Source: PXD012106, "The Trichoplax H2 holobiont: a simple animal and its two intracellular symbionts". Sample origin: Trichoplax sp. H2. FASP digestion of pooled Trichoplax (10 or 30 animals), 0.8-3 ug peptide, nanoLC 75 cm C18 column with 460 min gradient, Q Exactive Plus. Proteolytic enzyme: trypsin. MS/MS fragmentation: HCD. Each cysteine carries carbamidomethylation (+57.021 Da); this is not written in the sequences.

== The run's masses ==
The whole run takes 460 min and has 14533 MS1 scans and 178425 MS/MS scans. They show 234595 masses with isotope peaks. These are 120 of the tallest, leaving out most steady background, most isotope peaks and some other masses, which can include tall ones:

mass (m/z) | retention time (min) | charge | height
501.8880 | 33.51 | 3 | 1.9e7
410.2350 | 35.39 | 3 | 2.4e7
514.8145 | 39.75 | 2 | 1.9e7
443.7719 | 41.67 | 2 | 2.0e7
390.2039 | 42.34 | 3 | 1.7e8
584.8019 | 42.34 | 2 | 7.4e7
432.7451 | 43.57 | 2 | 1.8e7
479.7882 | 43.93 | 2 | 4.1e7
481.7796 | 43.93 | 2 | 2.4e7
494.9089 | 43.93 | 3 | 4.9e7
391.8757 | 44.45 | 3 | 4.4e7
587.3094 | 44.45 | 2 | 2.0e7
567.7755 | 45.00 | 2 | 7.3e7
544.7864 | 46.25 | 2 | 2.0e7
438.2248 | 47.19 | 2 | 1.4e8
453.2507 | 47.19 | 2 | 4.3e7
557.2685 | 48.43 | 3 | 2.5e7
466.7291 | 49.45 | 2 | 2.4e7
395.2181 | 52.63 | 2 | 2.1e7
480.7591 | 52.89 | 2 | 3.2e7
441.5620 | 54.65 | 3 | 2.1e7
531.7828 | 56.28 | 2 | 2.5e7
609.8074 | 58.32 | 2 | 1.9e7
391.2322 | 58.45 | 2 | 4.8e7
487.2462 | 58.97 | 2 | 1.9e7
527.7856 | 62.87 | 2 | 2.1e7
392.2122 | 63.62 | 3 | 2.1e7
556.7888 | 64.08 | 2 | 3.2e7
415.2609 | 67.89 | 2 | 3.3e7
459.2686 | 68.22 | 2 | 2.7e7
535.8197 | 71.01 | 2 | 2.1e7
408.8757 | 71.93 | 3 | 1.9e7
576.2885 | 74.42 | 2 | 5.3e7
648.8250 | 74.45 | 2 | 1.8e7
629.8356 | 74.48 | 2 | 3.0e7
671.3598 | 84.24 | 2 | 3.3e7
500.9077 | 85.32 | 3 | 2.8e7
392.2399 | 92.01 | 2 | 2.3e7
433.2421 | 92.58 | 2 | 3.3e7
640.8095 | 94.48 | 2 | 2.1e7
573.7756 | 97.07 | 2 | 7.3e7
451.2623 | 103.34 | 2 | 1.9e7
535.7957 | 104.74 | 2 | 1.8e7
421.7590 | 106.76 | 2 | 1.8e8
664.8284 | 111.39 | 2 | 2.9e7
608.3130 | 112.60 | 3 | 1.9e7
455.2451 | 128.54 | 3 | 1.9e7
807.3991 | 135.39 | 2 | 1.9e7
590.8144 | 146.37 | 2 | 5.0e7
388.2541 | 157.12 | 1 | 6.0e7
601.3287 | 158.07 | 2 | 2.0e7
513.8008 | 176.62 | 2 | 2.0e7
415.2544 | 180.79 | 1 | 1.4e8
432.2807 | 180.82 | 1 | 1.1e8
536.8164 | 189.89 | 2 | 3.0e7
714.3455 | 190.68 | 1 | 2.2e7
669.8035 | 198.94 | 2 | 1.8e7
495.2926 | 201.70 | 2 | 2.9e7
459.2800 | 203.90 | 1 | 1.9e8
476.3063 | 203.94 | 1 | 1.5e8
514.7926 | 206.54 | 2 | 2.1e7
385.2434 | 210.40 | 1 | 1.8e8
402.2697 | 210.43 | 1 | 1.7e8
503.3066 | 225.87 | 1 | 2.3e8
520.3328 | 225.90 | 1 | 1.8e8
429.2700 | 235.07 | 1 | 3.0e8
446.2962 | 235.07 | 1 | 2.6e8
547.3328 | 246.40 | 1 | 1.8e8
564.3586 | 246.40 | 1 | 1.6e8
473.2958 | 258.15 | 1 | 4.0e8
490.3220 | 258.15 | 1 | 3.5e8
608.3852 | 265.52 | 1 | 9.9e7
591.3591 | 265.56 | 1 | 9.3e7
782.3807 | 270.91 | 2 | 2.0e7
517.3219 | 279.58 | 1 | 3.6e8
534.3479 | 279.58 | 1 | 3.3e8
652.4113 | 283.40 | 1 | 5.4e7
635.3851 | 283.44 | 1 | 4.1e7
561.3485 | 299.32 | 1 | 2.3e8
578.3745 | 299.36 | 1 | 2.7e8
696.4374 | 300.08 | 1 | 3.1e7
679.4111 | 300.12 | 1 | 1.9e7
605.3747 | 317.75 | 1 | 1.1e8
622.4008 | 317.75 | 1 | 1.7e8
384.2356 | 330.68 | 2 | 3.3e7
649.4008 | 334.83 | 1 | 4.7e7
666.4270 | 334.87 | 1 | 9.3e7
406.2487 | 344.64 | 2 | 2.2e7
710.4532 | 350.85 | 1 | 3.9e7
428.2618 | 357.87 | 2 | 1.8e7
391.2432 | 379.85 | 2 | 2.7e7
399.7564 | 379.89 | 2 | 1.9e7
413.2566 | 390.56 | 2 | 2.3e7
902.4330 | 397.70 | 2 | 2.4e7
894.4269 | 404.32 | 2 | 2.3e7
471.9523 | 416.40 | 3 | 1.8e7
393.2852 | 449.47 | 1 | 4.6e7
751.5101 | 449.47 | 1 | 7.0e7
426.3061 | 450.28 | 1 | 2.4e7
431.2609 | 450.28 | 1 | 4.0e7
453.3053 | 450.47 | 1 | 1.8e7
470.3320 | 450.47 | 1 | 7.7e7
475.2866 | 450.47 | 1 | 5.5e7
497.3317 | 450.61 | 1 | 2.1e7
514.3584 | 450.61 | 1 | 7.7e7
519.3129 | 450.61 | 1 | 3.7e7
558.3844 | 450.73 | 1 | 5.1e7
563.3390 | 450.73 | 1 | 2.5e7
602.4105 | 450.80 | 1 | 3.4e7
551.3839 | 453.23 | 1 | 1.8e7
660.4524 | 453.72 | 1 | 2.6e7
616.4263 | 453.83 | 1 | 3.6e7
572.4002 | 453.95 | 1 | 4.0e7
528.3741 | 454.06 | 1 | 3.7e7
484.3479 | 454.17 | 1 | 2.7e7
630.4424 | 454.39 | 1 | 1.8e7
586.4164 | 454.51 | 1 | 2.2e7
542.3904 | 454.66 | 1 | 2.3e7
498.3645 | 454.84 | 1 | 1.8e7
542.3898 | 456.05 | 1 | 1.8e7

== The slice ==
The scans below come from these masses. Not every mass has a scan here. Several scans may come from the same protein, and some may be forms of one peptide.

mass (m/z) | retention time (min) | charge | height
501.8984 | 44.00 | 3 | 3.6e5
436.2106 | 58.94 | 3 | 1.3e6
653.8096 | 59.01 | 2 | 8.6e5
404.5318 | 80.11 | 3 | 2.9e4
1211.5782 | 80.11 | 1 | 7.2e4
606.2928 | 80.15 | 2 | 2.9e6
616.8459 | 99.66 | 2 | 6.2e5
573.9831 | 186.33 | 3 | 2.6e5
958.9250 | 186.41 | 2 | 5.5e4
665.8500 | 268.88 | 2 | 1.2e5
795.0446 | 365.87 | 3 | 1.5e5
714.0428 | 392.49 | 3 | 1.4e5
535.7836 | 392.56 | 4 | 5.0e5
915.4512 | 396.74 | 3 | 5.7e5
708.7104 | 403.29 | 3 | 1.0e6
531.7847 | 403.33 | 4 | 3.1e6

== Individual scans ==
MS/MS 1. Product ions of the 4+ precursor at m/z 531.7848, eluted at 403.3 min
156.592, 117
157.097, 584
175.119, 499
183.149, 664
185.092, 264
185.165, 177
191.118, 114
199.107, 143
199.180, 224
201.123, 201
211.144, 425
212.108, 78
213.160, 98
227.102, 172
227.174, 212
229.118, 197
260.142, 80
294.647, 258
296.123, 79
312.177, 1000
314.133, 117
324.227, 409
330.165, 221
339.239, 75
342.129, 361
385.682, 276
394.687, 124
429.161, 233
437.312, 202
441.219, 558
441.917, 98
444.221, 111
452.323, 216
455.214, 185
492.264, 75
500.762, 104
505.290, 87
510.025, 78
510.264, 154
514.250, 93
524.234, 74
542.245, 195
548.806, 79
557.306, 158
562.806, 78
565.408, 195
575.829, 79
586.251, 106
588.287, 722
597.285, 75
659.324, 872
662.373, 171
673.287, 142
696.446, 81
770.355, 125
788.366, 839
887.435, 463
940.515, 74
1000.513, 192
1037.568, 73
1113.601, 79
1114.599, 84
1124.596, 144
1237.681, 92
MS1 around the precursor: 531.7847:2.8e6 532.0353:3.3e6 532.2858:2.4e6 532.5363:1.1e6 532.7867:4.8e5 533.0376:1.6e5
Peaks accounted for: 175.119 y1 +R, 312.177 y2 +H, 156.592 y2^2, 441.219 y3 +E, 588.287 y4 +F, 294.647 y4^2, 659.324 y5 +A, 330.165 y5^2, 788.366 y6 +E, 394.687 y6^2, 887.435 y7 +V, 444.221 y7^2, 1000.513 y8 +L, 500.762 y8^2, 1113.601 y9 +L, 557.306 y9^2, 662.373 y11^2 +PI, 441.917 y11^3, 510.025 y17^4, 185.092 b2 +SP, 314.133 b3 +E, 429.161 b4 +D, 542.245 b5 +L, 673.287 b6 +M, 1124.596 b10, 562.806 b10^2, 1237.681 b11 +L, 212.108 y3-H2O^2, 770.355 y6-H2O, 385.682 y6-H2O^2, 296.123 b3-H2O, 524.234 b5-H2O, 157.097 a2, 514.250 a5, 183.149 PI-CO internal, 185.165 LV-CO internal, 199.107 PE-CO internal, 199.180 IL-CO internal, 201.123 DL-CO internal, 211.144 PI internal, 213.160 LV internal, 227.102 PE internal, 227.174 IL internal, 229.118 DL internal, 260.142 MK internal, 324.227 PIL internal, 339.239 KPI internal, 342.129 PED internal, 437.312 PILL internal, 452.323 KPIL internal, 455.214 PEDL internal, 586.251 PEDLM internal, 1114.599 y9+i
Match: SPEDLMKPILLVEAFEHR, confident, 99%
From: Acyl-coenzyme A oxidase (TRIADDRAFT_38001, B3S2B0, Trichoplax adhaerens)

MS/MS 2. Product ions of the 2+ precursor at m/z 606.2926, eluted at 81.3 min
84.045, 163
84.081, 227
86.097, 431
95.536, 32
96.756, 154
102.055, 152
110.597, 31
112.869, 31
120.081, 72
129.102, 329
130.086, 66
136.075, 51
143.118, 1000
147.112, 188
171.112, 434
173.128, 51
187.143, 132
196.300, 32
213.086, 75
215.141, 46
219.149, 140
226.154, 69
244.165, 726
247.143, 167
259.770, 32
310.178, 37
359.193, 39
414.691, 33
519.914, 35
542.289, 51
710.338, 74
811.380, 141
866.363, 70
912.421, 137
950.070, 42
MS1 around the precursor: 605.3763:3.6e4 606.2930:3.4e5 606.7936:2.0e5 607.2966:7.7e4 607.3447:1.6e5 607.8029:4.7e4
Peaks accounted for: 147.112 y1 +K, 244.165 y2 +P, 359.193 y3 +D, 710.338 y6 +STY, 811.380 y7 +T, 912.421 y8 +T, 171.112 b2 +GL, 129.102 y1-H2O, 130.086 y1-NH3, 226.154 y2-H2O, 143.118 a2, 213.086 DP internal, 84.045 Imm-E-H2O, 84.081 Imm-K-NH3, 86.097 Imm-L/I, 102.055 Imm-E, 136.075 Imm-Y
Match: GLETTSTYDPK, confident, 99%
From: Acyl-coenzyme A oxidase (TRIADDRAFT_38001, B3S2B0, Trichoplax adhaerens)

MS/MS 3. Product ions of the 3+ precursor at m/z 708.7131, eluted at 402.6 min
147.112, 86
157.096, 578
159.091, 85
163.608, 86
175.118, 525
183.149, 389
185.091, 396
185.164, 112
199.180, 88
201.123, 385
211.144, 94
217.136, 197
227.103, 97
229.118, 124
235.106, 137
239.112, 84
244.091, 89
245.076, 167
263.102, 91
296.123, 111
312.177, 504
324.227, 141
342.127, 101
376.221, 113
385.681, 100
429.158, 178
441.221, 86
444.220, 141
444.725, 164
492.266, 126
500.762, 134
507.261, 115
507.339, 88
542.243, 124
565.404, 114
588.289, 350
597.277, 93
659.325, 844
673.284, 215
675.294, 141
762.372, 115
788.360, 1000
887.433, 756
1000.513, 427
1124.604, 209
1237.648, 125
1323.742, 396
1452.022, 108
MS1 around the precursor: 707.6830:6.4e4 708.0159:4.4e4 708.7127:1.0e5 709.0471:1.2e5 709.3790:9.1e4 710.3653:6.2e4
The same neutral mass as scan 1, in a different charge state. The peaks in common include that scan's y3, y4, y5, y6, y7, y7^2, y8 and y8^2.
Peaks accounted for: 175.118 y1 +R, 312.177 y2 +H, 441.221 y3 +E, 588.289 y4 +F, 659.325 y5 +A, 788.360 y6 +E, 887.433 y7 +V, 444.220 y7^2, 1000.513 y8 +L, 500.762 y8^2, 1323.742 y11 +PIL, 185.091 b2 +SP, 429.158 b4 +ED, 542.243 b5 +L, 673.284 b6 +M, 1124.604 b10, 385.681 y6-H2O^2, 296.123 b3-H2O, 157.096 a2, 183.149 PI-CO internal, 201.123 DL-CO internal, 211.144 PI internal, 227.103 PE internal, 229.118 DL internal, 245.076 ED internal, 324.227 PIL internal, 342.127 PED internal
Match: SPEDLMKPILLVEAFEHR, confident, 99%
From: Acyl-coenzyme A oxidase (TRIADDRAFT_38001, B3S2B0, Trichoplax adhaerens)

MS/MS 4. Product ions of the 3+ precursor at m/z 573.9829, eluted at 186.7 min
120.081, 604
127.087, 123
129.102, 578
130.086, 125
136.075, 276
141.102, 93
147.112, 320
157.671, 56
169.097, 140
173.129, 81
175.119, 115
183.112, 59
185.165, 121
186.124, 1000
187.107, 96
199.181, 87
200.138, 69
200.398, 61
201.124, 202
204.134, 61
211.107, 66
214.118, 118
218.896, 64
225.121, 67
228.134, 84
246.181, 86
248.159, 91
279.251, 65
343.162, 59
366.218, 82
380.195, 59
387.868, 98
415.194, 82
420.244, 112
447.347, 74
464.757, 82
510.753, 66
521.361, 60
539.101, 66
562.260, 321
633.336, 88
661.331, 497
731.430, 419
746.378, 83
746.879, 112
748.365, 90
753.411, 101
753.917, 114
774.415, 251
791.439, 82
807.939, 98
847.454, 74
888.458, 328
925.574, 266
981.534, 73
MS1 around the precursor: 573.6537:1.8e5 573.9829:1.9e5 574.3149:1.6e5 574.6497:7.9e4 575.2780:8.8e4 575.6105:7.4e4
Peaks accounted for: 147.112 y1 +K, 248.159 y2 +T, 420.244 y4 +TA, 731.430 y7 +PTL, 366.218 y7^2, 415.194 b3 +REE, 562.260 b4 +F, 661.331 b5 +V, 774.415 b6 +L, 888.458 b7 +N, 129.102 y1-H2O, 130.086 y1-NH3, 464.757 y9-H2O^2, 633.336 a5, 120.081 Imm-F
Match: REEFVLNTPTLTATK, confident, 99%
From: Acyl-coenzyme A oxidase (TRIADDRAFT_38001, B3S2B0, Trichoplax adhaerens)

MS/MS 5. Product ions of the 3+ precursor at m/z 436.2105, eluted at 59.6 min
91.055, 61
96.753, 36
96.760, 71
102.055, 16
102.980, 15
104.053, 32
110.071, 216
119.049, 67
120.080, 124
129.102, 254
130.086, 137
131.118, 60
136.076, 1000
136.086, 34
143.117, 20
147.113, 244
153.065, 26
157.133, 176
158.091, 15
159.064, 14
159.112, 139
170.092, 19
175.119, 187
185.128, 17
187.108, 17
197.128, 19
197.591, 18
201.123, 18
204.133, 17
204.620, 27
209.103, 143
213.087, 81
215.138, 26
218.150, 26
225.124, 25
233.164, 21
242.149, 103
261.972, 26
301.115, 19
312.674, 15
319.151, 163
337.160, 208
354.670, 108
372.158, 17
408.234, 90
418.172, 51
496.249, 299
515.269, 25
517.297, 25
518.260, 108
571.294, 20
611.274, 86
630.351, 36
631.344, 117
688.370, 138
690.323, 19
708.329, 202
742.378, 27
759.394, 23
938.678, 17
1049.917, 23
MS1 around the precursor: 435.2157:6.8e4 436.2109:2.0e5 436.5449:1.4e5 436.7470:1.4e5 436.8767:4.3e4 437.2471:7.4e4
Peaks accounted for: 175.119 y1 +R, 496.249 y4 +GTY, 611.274 y5 +D, 708.329 y6 +P, 354.670 y6^2, 209.103 b2 +HA, 337.160 b3 +Q, 158.091 y1-NH3, 690.323 y6-H2O, 319.151 b3-H2O, 213.087 PD internal, 110.071 Imm-H, 136.076 Imm-Y
Match: HAQVYPDGTYR, confident, 99%
From: Acyl-coenzyme A oxidase (TRIADDRAFT_38001, B3S2B0, Trichoplax adhaerens)

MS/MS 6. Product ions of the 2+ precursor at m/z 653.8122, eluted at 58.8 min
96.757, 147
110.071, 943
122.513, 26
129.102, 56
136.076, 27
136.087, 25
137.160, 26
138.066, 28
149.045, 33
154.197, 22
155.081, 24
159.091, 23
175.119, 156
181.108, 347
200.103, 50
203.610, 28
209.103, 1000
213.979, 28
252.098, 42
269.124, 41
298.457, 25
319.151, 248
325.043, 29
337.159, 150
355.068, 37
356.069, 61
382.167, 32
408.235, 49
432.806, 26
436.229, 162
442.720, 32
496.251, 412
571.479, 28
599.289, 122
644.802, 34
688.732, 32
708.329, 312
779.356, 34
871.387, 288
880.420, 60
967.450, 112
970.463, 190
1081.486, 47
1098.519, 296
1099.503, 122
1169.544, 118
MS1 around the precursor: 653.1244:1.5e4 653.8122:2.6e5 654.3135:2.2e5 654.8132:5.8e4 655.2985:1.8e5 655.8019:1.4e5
Same neutral mass as scan 5, in a different charge state. The peaks in common include that scan's b2, b3, y1, y4 and y6.
Peaks accounted for: 175.119 y1 +R, 496.251 y4 +GTY, 708.329 y6 +PD, 871.387 y7 +Y, 970.463 y8 +V, 1098.519 y9 +Q, 209.103 b2 +HA, 337.159 b3 +Q, 436.229 b4 +V, 599.289 b5 +Y, 1081.486 y9-NH3, 319.151 b3-H2O, 181.108 a2, 408.235 a4, 644.802 precursor-H2O^2, 200.103 AQ internal, 110.071 Imm-H, 136.076 Imm-Y
Match: HAQVYPDGTYR, confident, 99%
From: Acyl-coenzyme A oxidase (TRIADDRAFT_38001, B3S2B0, Trichoplax adhaerens)

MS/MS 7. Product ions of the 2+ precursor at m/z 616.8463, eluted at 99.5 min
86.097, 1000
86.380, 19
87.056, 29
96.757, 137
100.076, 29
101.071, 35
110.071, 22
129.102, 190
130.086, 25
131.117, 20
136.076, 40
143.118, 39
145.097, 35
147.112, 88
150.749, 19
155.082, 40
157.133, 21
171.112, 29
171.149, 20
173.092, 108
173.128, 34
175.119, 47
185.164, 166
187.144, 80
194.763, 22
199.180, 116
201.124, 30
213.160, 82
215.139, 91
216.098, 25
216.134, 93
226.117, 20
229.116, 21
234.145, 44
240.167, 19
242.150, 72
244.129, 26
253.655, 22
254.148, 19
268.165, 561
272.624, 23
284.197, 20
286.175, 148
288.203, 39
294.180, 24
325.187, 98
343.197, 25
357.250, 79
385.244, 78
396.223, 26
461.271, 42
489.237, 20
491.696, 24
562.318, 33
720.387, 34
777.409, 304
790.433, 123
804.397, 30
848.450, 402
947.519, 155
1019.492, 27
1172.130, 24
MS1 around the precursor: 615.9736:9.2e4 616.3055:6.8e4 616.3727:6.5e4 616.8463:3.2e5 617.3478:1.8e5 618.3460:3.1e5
Peaks accounted for: 147.112 y1 +K, 234.145 y2 +S, 461.271 y4 +NL, 562.318 y5 +T, 720.387 y7 +SA, 777.409 y8 +G, 848.450 y9 +A, 947.519 y10 +V, 173.092 b2 +AT, 286.175 b3 +I, 385.244 b4 +V, 129.102 y1-H2O, 130.086 y1-NH3, 216.134 y2-H2O, 155.082 b2-H2O, 268.165 b3-H2O, 145.097 a2, 357.250 a4, 143.118 VA-CO internal, 171.112 VA internal, 173.128 LS-CO internal, 185.164 IV-CO internal, 187.144 TI-CO internal, 201.124 LS internal, 213.160 IV internal, 215.139 TI internal, 216.098 TN internal, 284.197 IVA internal, 86.097 Imm-L/I, 87.056 Imm-N
Match: ATIVAGSATNLSK, confident, 99%
From: Acyl-coenzyme A oxidase (TRIADDRAFT_38001, B3S2B0, Trichoplax adhaerens)

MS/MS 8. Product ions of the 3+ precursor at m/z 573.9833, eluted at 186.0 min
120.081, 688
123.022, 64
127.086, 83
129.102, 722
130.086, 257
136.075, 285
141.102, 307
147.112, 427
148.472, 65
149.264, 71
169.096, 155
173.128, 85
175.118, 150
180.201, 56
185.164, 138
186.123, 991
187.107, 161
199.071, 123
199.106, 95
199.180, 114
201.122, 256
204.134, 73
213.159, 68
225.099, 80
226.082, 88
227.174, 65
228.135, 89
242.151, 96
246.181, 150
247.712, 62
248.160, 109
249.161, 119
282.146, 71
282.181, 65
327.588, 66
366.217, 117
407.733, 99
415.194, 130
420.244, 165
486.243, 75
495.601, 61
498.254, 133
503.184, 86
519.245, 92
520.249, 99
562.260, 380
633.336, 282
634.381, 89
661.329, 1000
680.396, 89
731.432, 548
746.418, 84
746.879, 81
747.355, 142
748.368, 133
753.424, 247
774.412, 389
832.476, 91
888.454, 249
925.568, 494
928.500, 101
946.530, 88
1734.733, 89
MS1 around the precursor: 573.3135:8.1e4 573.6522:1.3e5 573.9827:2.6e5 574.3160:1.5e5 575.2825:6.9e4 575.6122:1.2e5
The same precursor as scan 4. Recurring here: scan 4's b5, b6, b7, y1, y2, y4, y7 and y7^2.
Peaks accounted for: 147.112 y1 +K, 248.160 y2 +T, 420.244 y4 +TA, 634.381 y6 +TL, 731.432 y7 +P, 366.217 y7^2, 832.476 y8 +T, 415.194 b3 +REE, 562.260 b4 +F, 661.329 b5 +V, 774.412 b6 +L, 888.454 b7 +N, 129.102 y1-H2O, 130.086 y1-NH3, 407.733 y8-H2O^2, 928.500 y9-H2O, 633.336 a5, 746.418 a6, 185.164 VL-CO internal, 199.106 TP internal, 213.159 VL internal, 228.135 LN internal, 120.081 Imm-F
Match: REEFVLNTPTLTATK, confident, 99%
From: Acyl-coenzyme A oxidase (TRIADDRAFT_38001, B3S2B0, Trichoplax adhaerens)

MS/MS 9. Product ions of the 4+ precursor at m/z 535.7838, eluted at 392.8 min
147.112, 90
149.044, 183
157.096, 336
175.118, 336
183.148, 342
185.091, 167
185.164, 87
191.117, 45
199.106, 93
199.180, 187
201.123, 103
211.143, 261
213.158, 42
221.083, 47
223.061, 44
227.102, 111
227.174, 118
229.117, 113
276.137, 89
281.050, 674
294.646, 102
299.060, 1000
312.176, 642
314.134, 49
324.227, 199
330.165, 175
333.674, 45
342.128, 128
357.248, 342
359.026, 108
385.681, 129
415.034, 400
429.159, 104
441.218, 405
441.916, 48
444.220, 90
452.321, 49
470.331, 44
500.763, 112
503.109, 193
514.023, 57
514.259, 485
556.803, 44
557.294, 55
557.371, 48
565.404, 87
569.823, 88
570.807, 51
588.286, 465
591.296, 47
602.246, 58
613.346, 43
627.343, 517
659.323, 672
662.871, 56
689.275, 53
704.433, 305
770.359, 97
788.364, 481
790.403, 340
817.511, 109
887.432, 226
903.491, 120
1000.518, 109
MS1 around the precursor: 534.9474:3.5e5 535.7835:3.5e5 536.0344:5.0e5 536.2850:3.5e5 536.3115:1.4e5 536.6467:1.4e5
Against scan 3, the neutral mass is about 15.99 Da heavier. The peaks in common include scan 3's y3, y4, y5, y6, y7, y7^2, y8 and y8^2. Moved by the same mass: that scan's b6 to 689.275.
Peaks accounted for: 175.118 y1 +R, 312.176 y2 +H, 441.218 y3 +E, 588.286 y4 +F, 294.646 y4^2, 659.323 y5 +A, 330.165 y5^2, 788.364 y6 +E, 887.432 y7 +V, 444.220 y7^2, 1000.518 y8 +L, 500.763 y8^2, 441.916 y11^3 +PIL, 514.023 y17^4, 185.091 b2 +SP, 314.134 b3 +E, 429.159 b4 +D, 689.275 b6 +LM[Oxidation], 514.259 b9^2 +KPI, 627.343 b11^2 +LL, 770.359 y6-H2O, 385.681 y6-H2O^2, 157.096 a2, 183.148 PI-CO internal, 185.164 LV-CO internal, 199.106 PE-CO internal, 199.180 IL-CO internal, 201.123 DL-CO internal, 211.143 PI internal, 213.158 LV internal, 227.102 PE internal, 227.174 IL internal, 229.117 DL internal, 276.137 M[Oxidation]K internal, 324.227 PIL internal, 342.128 PED internal, 452.321 KPIL internal, 602.246 PEDLM[Oxidation] internal
Match: SPEDLM[Oxidation]KPILLVEAFEHR, confident, 99%
From: Acyl-coenzyme A oxidase (TRIADDRAFT_38001, B3S2B0, Trichoplax adhaerens)
Probable second peptide in the scan: RLEDIYLFSLPIK (3+, m/z 536.31): 147.112 y1, 357.248 y3, 470.331 y4, 704.433 y6, 790.403 b6, 817.511 y7, 903.491 b7

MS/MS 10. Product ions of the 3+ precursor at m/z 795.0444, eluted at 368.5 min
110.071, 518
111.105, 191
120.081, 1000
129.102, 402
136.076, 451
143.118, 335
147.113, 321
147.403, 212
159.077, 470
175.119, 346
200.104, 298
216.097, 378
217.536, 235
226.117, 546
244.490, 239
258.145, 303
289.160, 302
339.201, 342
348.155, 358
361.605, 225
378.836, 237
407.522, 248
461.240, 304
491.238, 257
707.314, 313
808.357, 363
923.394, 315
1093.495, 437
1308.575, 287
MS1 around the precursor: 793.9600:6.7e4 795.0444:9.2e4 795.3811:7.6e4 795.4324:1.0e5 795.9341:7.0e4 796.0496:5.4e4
Peaks accounted for: 175.119 y1 +R, 289.160 y2 +N, 491.238 y4 +AM, 707.314 y6 +SE, 808.357 y7 +T, 923.394 y8 +D, 1093.495 y10 +GL, 1308.575 y12 +SQ, 159.077 b2 +SA, 120.081 Imm-F
Match: SAAQFLESQISQGLDTSEAMNR, fairly confident, 90%
From: Acyl-coenzyme A oxidase (TRIADDRAFT_38001, B3S2B0, Trichoplax adhaerens)

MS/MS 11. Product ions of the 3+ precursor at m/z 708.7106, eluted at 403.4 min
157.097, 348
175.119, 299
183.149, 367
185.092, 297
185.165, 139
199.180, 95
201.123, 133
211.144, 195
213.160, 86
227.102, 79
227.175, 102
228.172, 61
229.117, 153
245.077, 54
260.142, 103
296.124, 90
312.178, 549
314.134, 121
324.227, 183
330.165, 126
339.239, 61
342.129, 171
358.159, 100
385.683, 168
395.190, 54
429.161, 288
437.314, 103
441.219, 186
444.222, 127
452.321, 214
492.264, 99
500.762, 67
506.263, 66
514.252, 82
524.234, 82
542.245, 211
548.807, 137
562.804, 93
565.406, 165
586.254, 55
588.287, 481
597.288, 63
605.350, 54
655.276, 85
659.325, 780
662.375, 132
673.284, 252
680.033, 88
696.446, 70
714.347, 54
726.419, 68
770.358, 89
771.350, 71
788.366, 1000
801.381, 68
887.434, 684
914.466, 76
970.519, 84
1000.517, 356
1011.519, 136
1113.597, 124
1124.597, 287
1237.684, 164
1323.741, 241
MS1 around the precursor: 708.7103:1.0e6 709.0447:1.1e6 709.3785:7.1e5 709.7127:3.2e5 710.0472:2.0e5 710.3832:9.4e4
Same neutral mass as scan 1, in a different charge state and at about the same time. The peaks in common include scan 1's y5^2, y6, y7, y7^2, y8, y8^2, y9 and y11^2.
Peaks accounted for: 175.119 y1 +R, 312.178 y2 +H, 441.219 y3 +E, 588.287 y4 +F, 659.325 y5 +A, 330.165 y5^2, 788.366 y6 +E, 887.434 y7 +V, 444.222 y7^2, 1000.517 y8 +L, 500.762 y8^2, 1113.597 y9 +L, 1323.741 y11 +PI, 662.375 y11^2, 726.419 y12^2 +K, 970.519 y16^2, 185.092 b2 +SP, 314.134 b3 +E, 429.161 b4 +D, 542.245 b5 +L, 673.284 b6 +M, 801.381 b7 +K, 1011.519 b9 +PI, 506.263 b9^2, 1124.597 b10 +L, 562.804 b10^2, 1237.684 b11 +L, 770.358 y6-H2O, 385.683 y6-H2O^2, 296.124 b3-H2O, 524.234 b5-H2O, 655.276 b6-H2O, 157.097 a2, 514.252 a5, 183.149 PI-CO internal, 185.165 LV-CO internal, 199.180 IL-CO internal, 201.123 DL-CO internal, 211.144 PI internal, 213.160 LV internal, 227.102 PE internal, 227.175 IL internal, 229.117 DL internal, 245.077 ED internal, 260.142 MK internal, 324.227 PIL internal, 339.239 KPI internal, 342.129 PED internal, 358.159 EDL internal, 437.314 PILL internal, 452.321 KPIL internal, 586.254 PEDLM internal, 714.347 PEDLMK internal
Match: SPEDLMKPILLVEAFEHR, confident, 99%
From: Acyl-coenzyme A oxidase (TRIADDRAFT_38001, B3S2B0, Trichoplax adhaerens)

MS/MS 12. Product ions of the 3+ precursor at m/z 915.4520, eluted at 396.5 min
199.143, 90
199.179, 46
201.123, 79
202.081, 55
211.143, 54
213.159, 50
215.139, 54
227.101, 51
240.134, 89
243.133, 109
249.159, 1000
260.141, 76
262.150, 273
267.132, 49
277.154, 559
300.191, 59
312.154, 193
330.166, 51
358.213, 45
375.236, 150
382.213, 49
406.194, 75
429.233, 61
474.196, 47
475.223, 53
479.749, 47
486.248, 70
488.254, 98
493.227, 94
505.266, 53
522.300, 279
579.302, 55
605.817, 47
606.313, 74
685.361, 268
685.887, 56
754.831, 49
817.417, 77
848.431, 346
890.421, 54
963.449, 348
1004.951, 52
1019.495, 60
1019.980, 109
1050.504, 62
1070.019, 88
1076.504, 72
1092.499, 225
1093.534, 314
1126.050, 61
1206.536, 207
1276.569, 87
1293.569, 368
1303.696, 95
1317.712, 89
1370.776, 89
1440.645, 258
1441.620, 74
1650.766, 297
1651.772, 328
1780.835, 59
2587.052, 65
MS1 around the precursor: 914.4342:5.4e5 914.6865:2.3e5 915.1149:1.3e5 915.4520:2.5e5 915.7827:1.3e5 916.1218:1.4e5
Peaks accounted for: 262.150 y2 +SR, 375.236 y3 +L, 522.300 y4 +F, 685.361 y5 +Y, 848.431 y6 +Y, 963.449 y7 +D, 1092.499 y8 +E, 1206.536 y9 +N, 1293.569 y10 +S, 1440.645 y11 +F, 1650.766 y13 +PI, 890.421 y14^2 +E, 1019.980 y16^2 +MK, 1126.050 y18^2 +LV, 277.154 b2 +YL, 406.194 b3 +E, 493.227 b4 +S, 606.313 b5 +L, 1303.696 b11, 358.213 y3-NH3, 1276.569 y10-NH3, 475.223 b4-H2O, 817.417 b14-H2O^2, 249.159 a2, 201.123 SL internal, 202.081 SN internal, 211.143 PI internal, 213.159 LV internal, 215.139 LE-CO internal, 227.101 EP internal, 243.133 LE internal, 260.141 MK internal, 300.191 SLV internal, 312.154 LES-H2O internal, 330.166 LES internal, 429.233 ESLV internal, 488.254 VMKE internal, 1651.772 y13+i
Match: YLESLVMKEPIFSNEDYYFLSR at M+1, confident, 99%
From: Acyl-coenzyme A oxidase (TRIADDRAFT_38001, B3S2B0, Trichoplax adhaerens)

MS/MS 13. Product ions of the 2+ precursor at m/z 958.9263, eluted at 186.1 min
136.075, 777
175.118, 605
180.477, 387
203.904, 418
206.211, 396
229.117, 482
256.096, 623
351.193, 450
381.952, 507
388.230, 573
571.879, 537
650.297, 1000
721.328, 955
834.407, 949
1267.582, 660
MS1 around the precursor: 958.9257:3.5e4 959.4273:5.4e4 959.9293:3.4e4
Peaks accounted for: 175.118 y1 +R, 388.230 y3 +NV, 650.297 y5 +M[Oxidation]D, 721.328 y6 +A, 834.407 y7 +L, 1267.582 b12, 136.075 Imm-Y
Match: VGYDTNDNGFLAM[Oxidation]DNVR, fairly confident, 90%
From: Acyl-coenzyme A oxidase (TRIADDRAFT_38001, B3S2B0, Trichoplax adhaerens)

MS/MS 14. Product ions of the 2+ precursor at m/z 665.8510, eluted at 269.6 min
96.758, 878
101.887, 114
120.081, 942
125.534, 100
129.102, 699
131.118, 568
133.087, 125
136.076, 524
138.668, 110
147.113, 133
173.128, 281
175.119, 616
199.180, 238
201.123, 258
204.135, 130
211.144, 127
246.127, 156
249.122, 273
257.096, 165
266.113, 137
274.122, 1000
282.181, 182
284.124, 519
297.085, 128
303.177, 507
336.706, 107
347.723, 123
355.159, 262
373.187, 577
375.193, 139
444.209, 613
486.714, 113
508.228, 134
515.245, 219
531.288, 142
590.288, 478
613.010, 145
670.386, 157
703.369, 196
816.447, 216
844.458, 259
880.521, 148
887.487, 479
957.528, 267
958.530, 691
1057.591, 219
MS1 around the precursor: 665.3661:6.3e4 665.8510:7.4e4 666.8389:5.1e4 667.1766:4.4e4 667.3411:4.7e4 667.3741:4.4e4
Peaks accounted for: 175.119 y1 +R, 375.193 y3 +AE, 590.288 y5 +SQ, 703.369 y6 +L, 816.447 y7 +L, 887.487 y8 +A, 958.530 y9 +A, 444.209 b5, 515.245 b6 +A, 284.124 b3-H2O, 355.159 b4-H2O
Match: [Acetyl]-ATSAAALLSQAER, confident, 99%
From: EF-hand domain-containing protein (TRIADDRAFT_51129, B3SC92, Trichoplax adhaerens)

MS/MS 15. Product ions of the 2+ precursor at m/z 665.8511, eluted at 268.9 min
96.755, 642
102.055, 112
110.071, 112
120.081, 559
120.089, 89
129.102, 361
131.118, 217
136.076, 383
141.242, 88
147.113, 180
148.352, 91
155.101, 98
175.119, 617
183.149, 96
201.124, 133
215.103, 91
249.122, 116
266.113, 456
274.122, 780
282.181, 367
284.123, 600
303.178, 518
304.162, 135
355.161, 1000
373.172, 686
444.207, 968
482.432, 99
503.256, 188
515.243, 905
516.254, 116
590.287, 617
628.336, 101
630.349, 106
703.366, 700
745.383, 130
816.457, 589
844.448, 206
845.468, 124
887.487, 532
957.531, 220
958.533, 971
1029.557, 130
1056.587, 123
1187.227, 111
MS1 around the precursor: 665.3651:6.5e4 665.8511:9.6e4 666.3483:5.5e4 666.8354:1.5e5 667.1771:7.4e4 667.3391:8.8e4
The same precursor as scan 14. The peaks in common include scan 14's b5, b6, y1, y5, y6, y7, y8 and y9.
Peaks accounted for: 175.119 y1 +R, 304.162 y2 +E, 503.256 y4 +QA, 590.287 y5 +S, 703.366 y6 +L, 816.457 y7 +L, 887.487 y8 +A, 958.533 y9 +A, 1029.557 y10 +A, 215.103 b2 +[Acetyl]-AT, 373.172 b4 +SA, 444.207 b5 +A, 515.243 b6 +A, 628.336 b7 +L, 284.123 b3-H2O, 355.161 b4-H2O, 201.124 LS internal, 102.055 Imm-E
Match: [Acetyl]-ATSAAALLSQAER, confident, 99%
From: EF-hand domain-containing protein (TRIADDRAFT_51129, B3SC92, Trichoplax adhaerens)

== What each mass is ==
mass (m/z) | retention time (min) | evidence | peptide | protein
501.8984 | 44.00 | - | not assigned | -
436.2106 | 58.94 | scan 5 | HAQVYPDGTYR | Acyl-coenzyme A oxidase (B3S2B0)
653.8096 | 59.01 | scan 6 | HAQVYPDGTYR | Acyl-coenzyme A oxidase (B3S2B0)
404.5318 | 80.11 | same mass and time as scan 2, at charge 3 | GLETTSTYDPK | Acyl-coenzyme A oxidase (B3S2B0)
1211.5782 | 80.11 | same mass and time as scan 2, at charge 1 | GLETTSTYDPK | Acyl-coenzyme A oxidase (B3S2B0)
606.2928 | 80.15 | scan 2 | GLETTSTYDPK | Acyl-coenzyme A oxidase (B3S2B0)
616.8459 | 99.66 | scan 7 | ATIVAGSATNLSK | Acyl-coenzyme A oxidase (B3S2B0)
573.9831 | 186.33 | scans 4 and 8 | REEFVLNTPTLTATK | Acyl-coenzyme A oxidase (B3S2B0)
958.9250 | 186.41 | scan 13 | VGYDTNDNGFLAM[Oxidation]DNVR | Acyl-coenzyme A oxidase (B3S2B0)
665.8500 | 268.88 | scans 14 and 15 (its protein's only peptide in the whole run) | [Acetyl]-ATSAAALLSQAER | EF-hand domain-containing protein (B3SC92) (rests on one peptide)
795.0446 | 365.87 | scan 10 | SAAQFLESQISQGLDTSEAMNR | Acyl-coenzyme A oxidase (B3S2B0)
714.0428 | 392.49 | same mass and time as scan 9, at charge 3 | SPEDLM[Oxidation]KPILLVEAFEHR | Acyl-coenzyme A oxidase (B3S2B0)
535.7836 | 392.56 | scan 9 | SPEDLM[Oxidation]KPILLVEAFEHR | Acyl-coenzyme A oxidase (B3S2B0)
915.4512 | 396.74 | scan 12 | YLESLVMKEPIFSNEDYYFLSR at M+1 | Acyl-coenzyme A oxidase (B3S2B0)
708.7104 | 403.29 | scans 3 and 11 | SPEDLMKPILLVEAFEHR | Acyl-coenzyme A oxidase (B3S2B0)
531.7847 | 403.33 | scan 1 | SPEDLMKPILLVEAFEHR | Acyl-coenzyme A oxidase (B3S2B0)

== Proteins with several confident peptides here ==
- Scans 1, 2, 3, 4, 5, 6, 7, 8, 9, 10, 11, 12 and 13: 8 peptides of Acyl-coenzyme A oxidase (TRIADDRAFT_38001, B3S2B0, Trichoplax adhaerens). These scans cover residues 38-59, 150-175, 231-247, 257-267, 284-296, 467-484 and 491-512 of its 657 residues.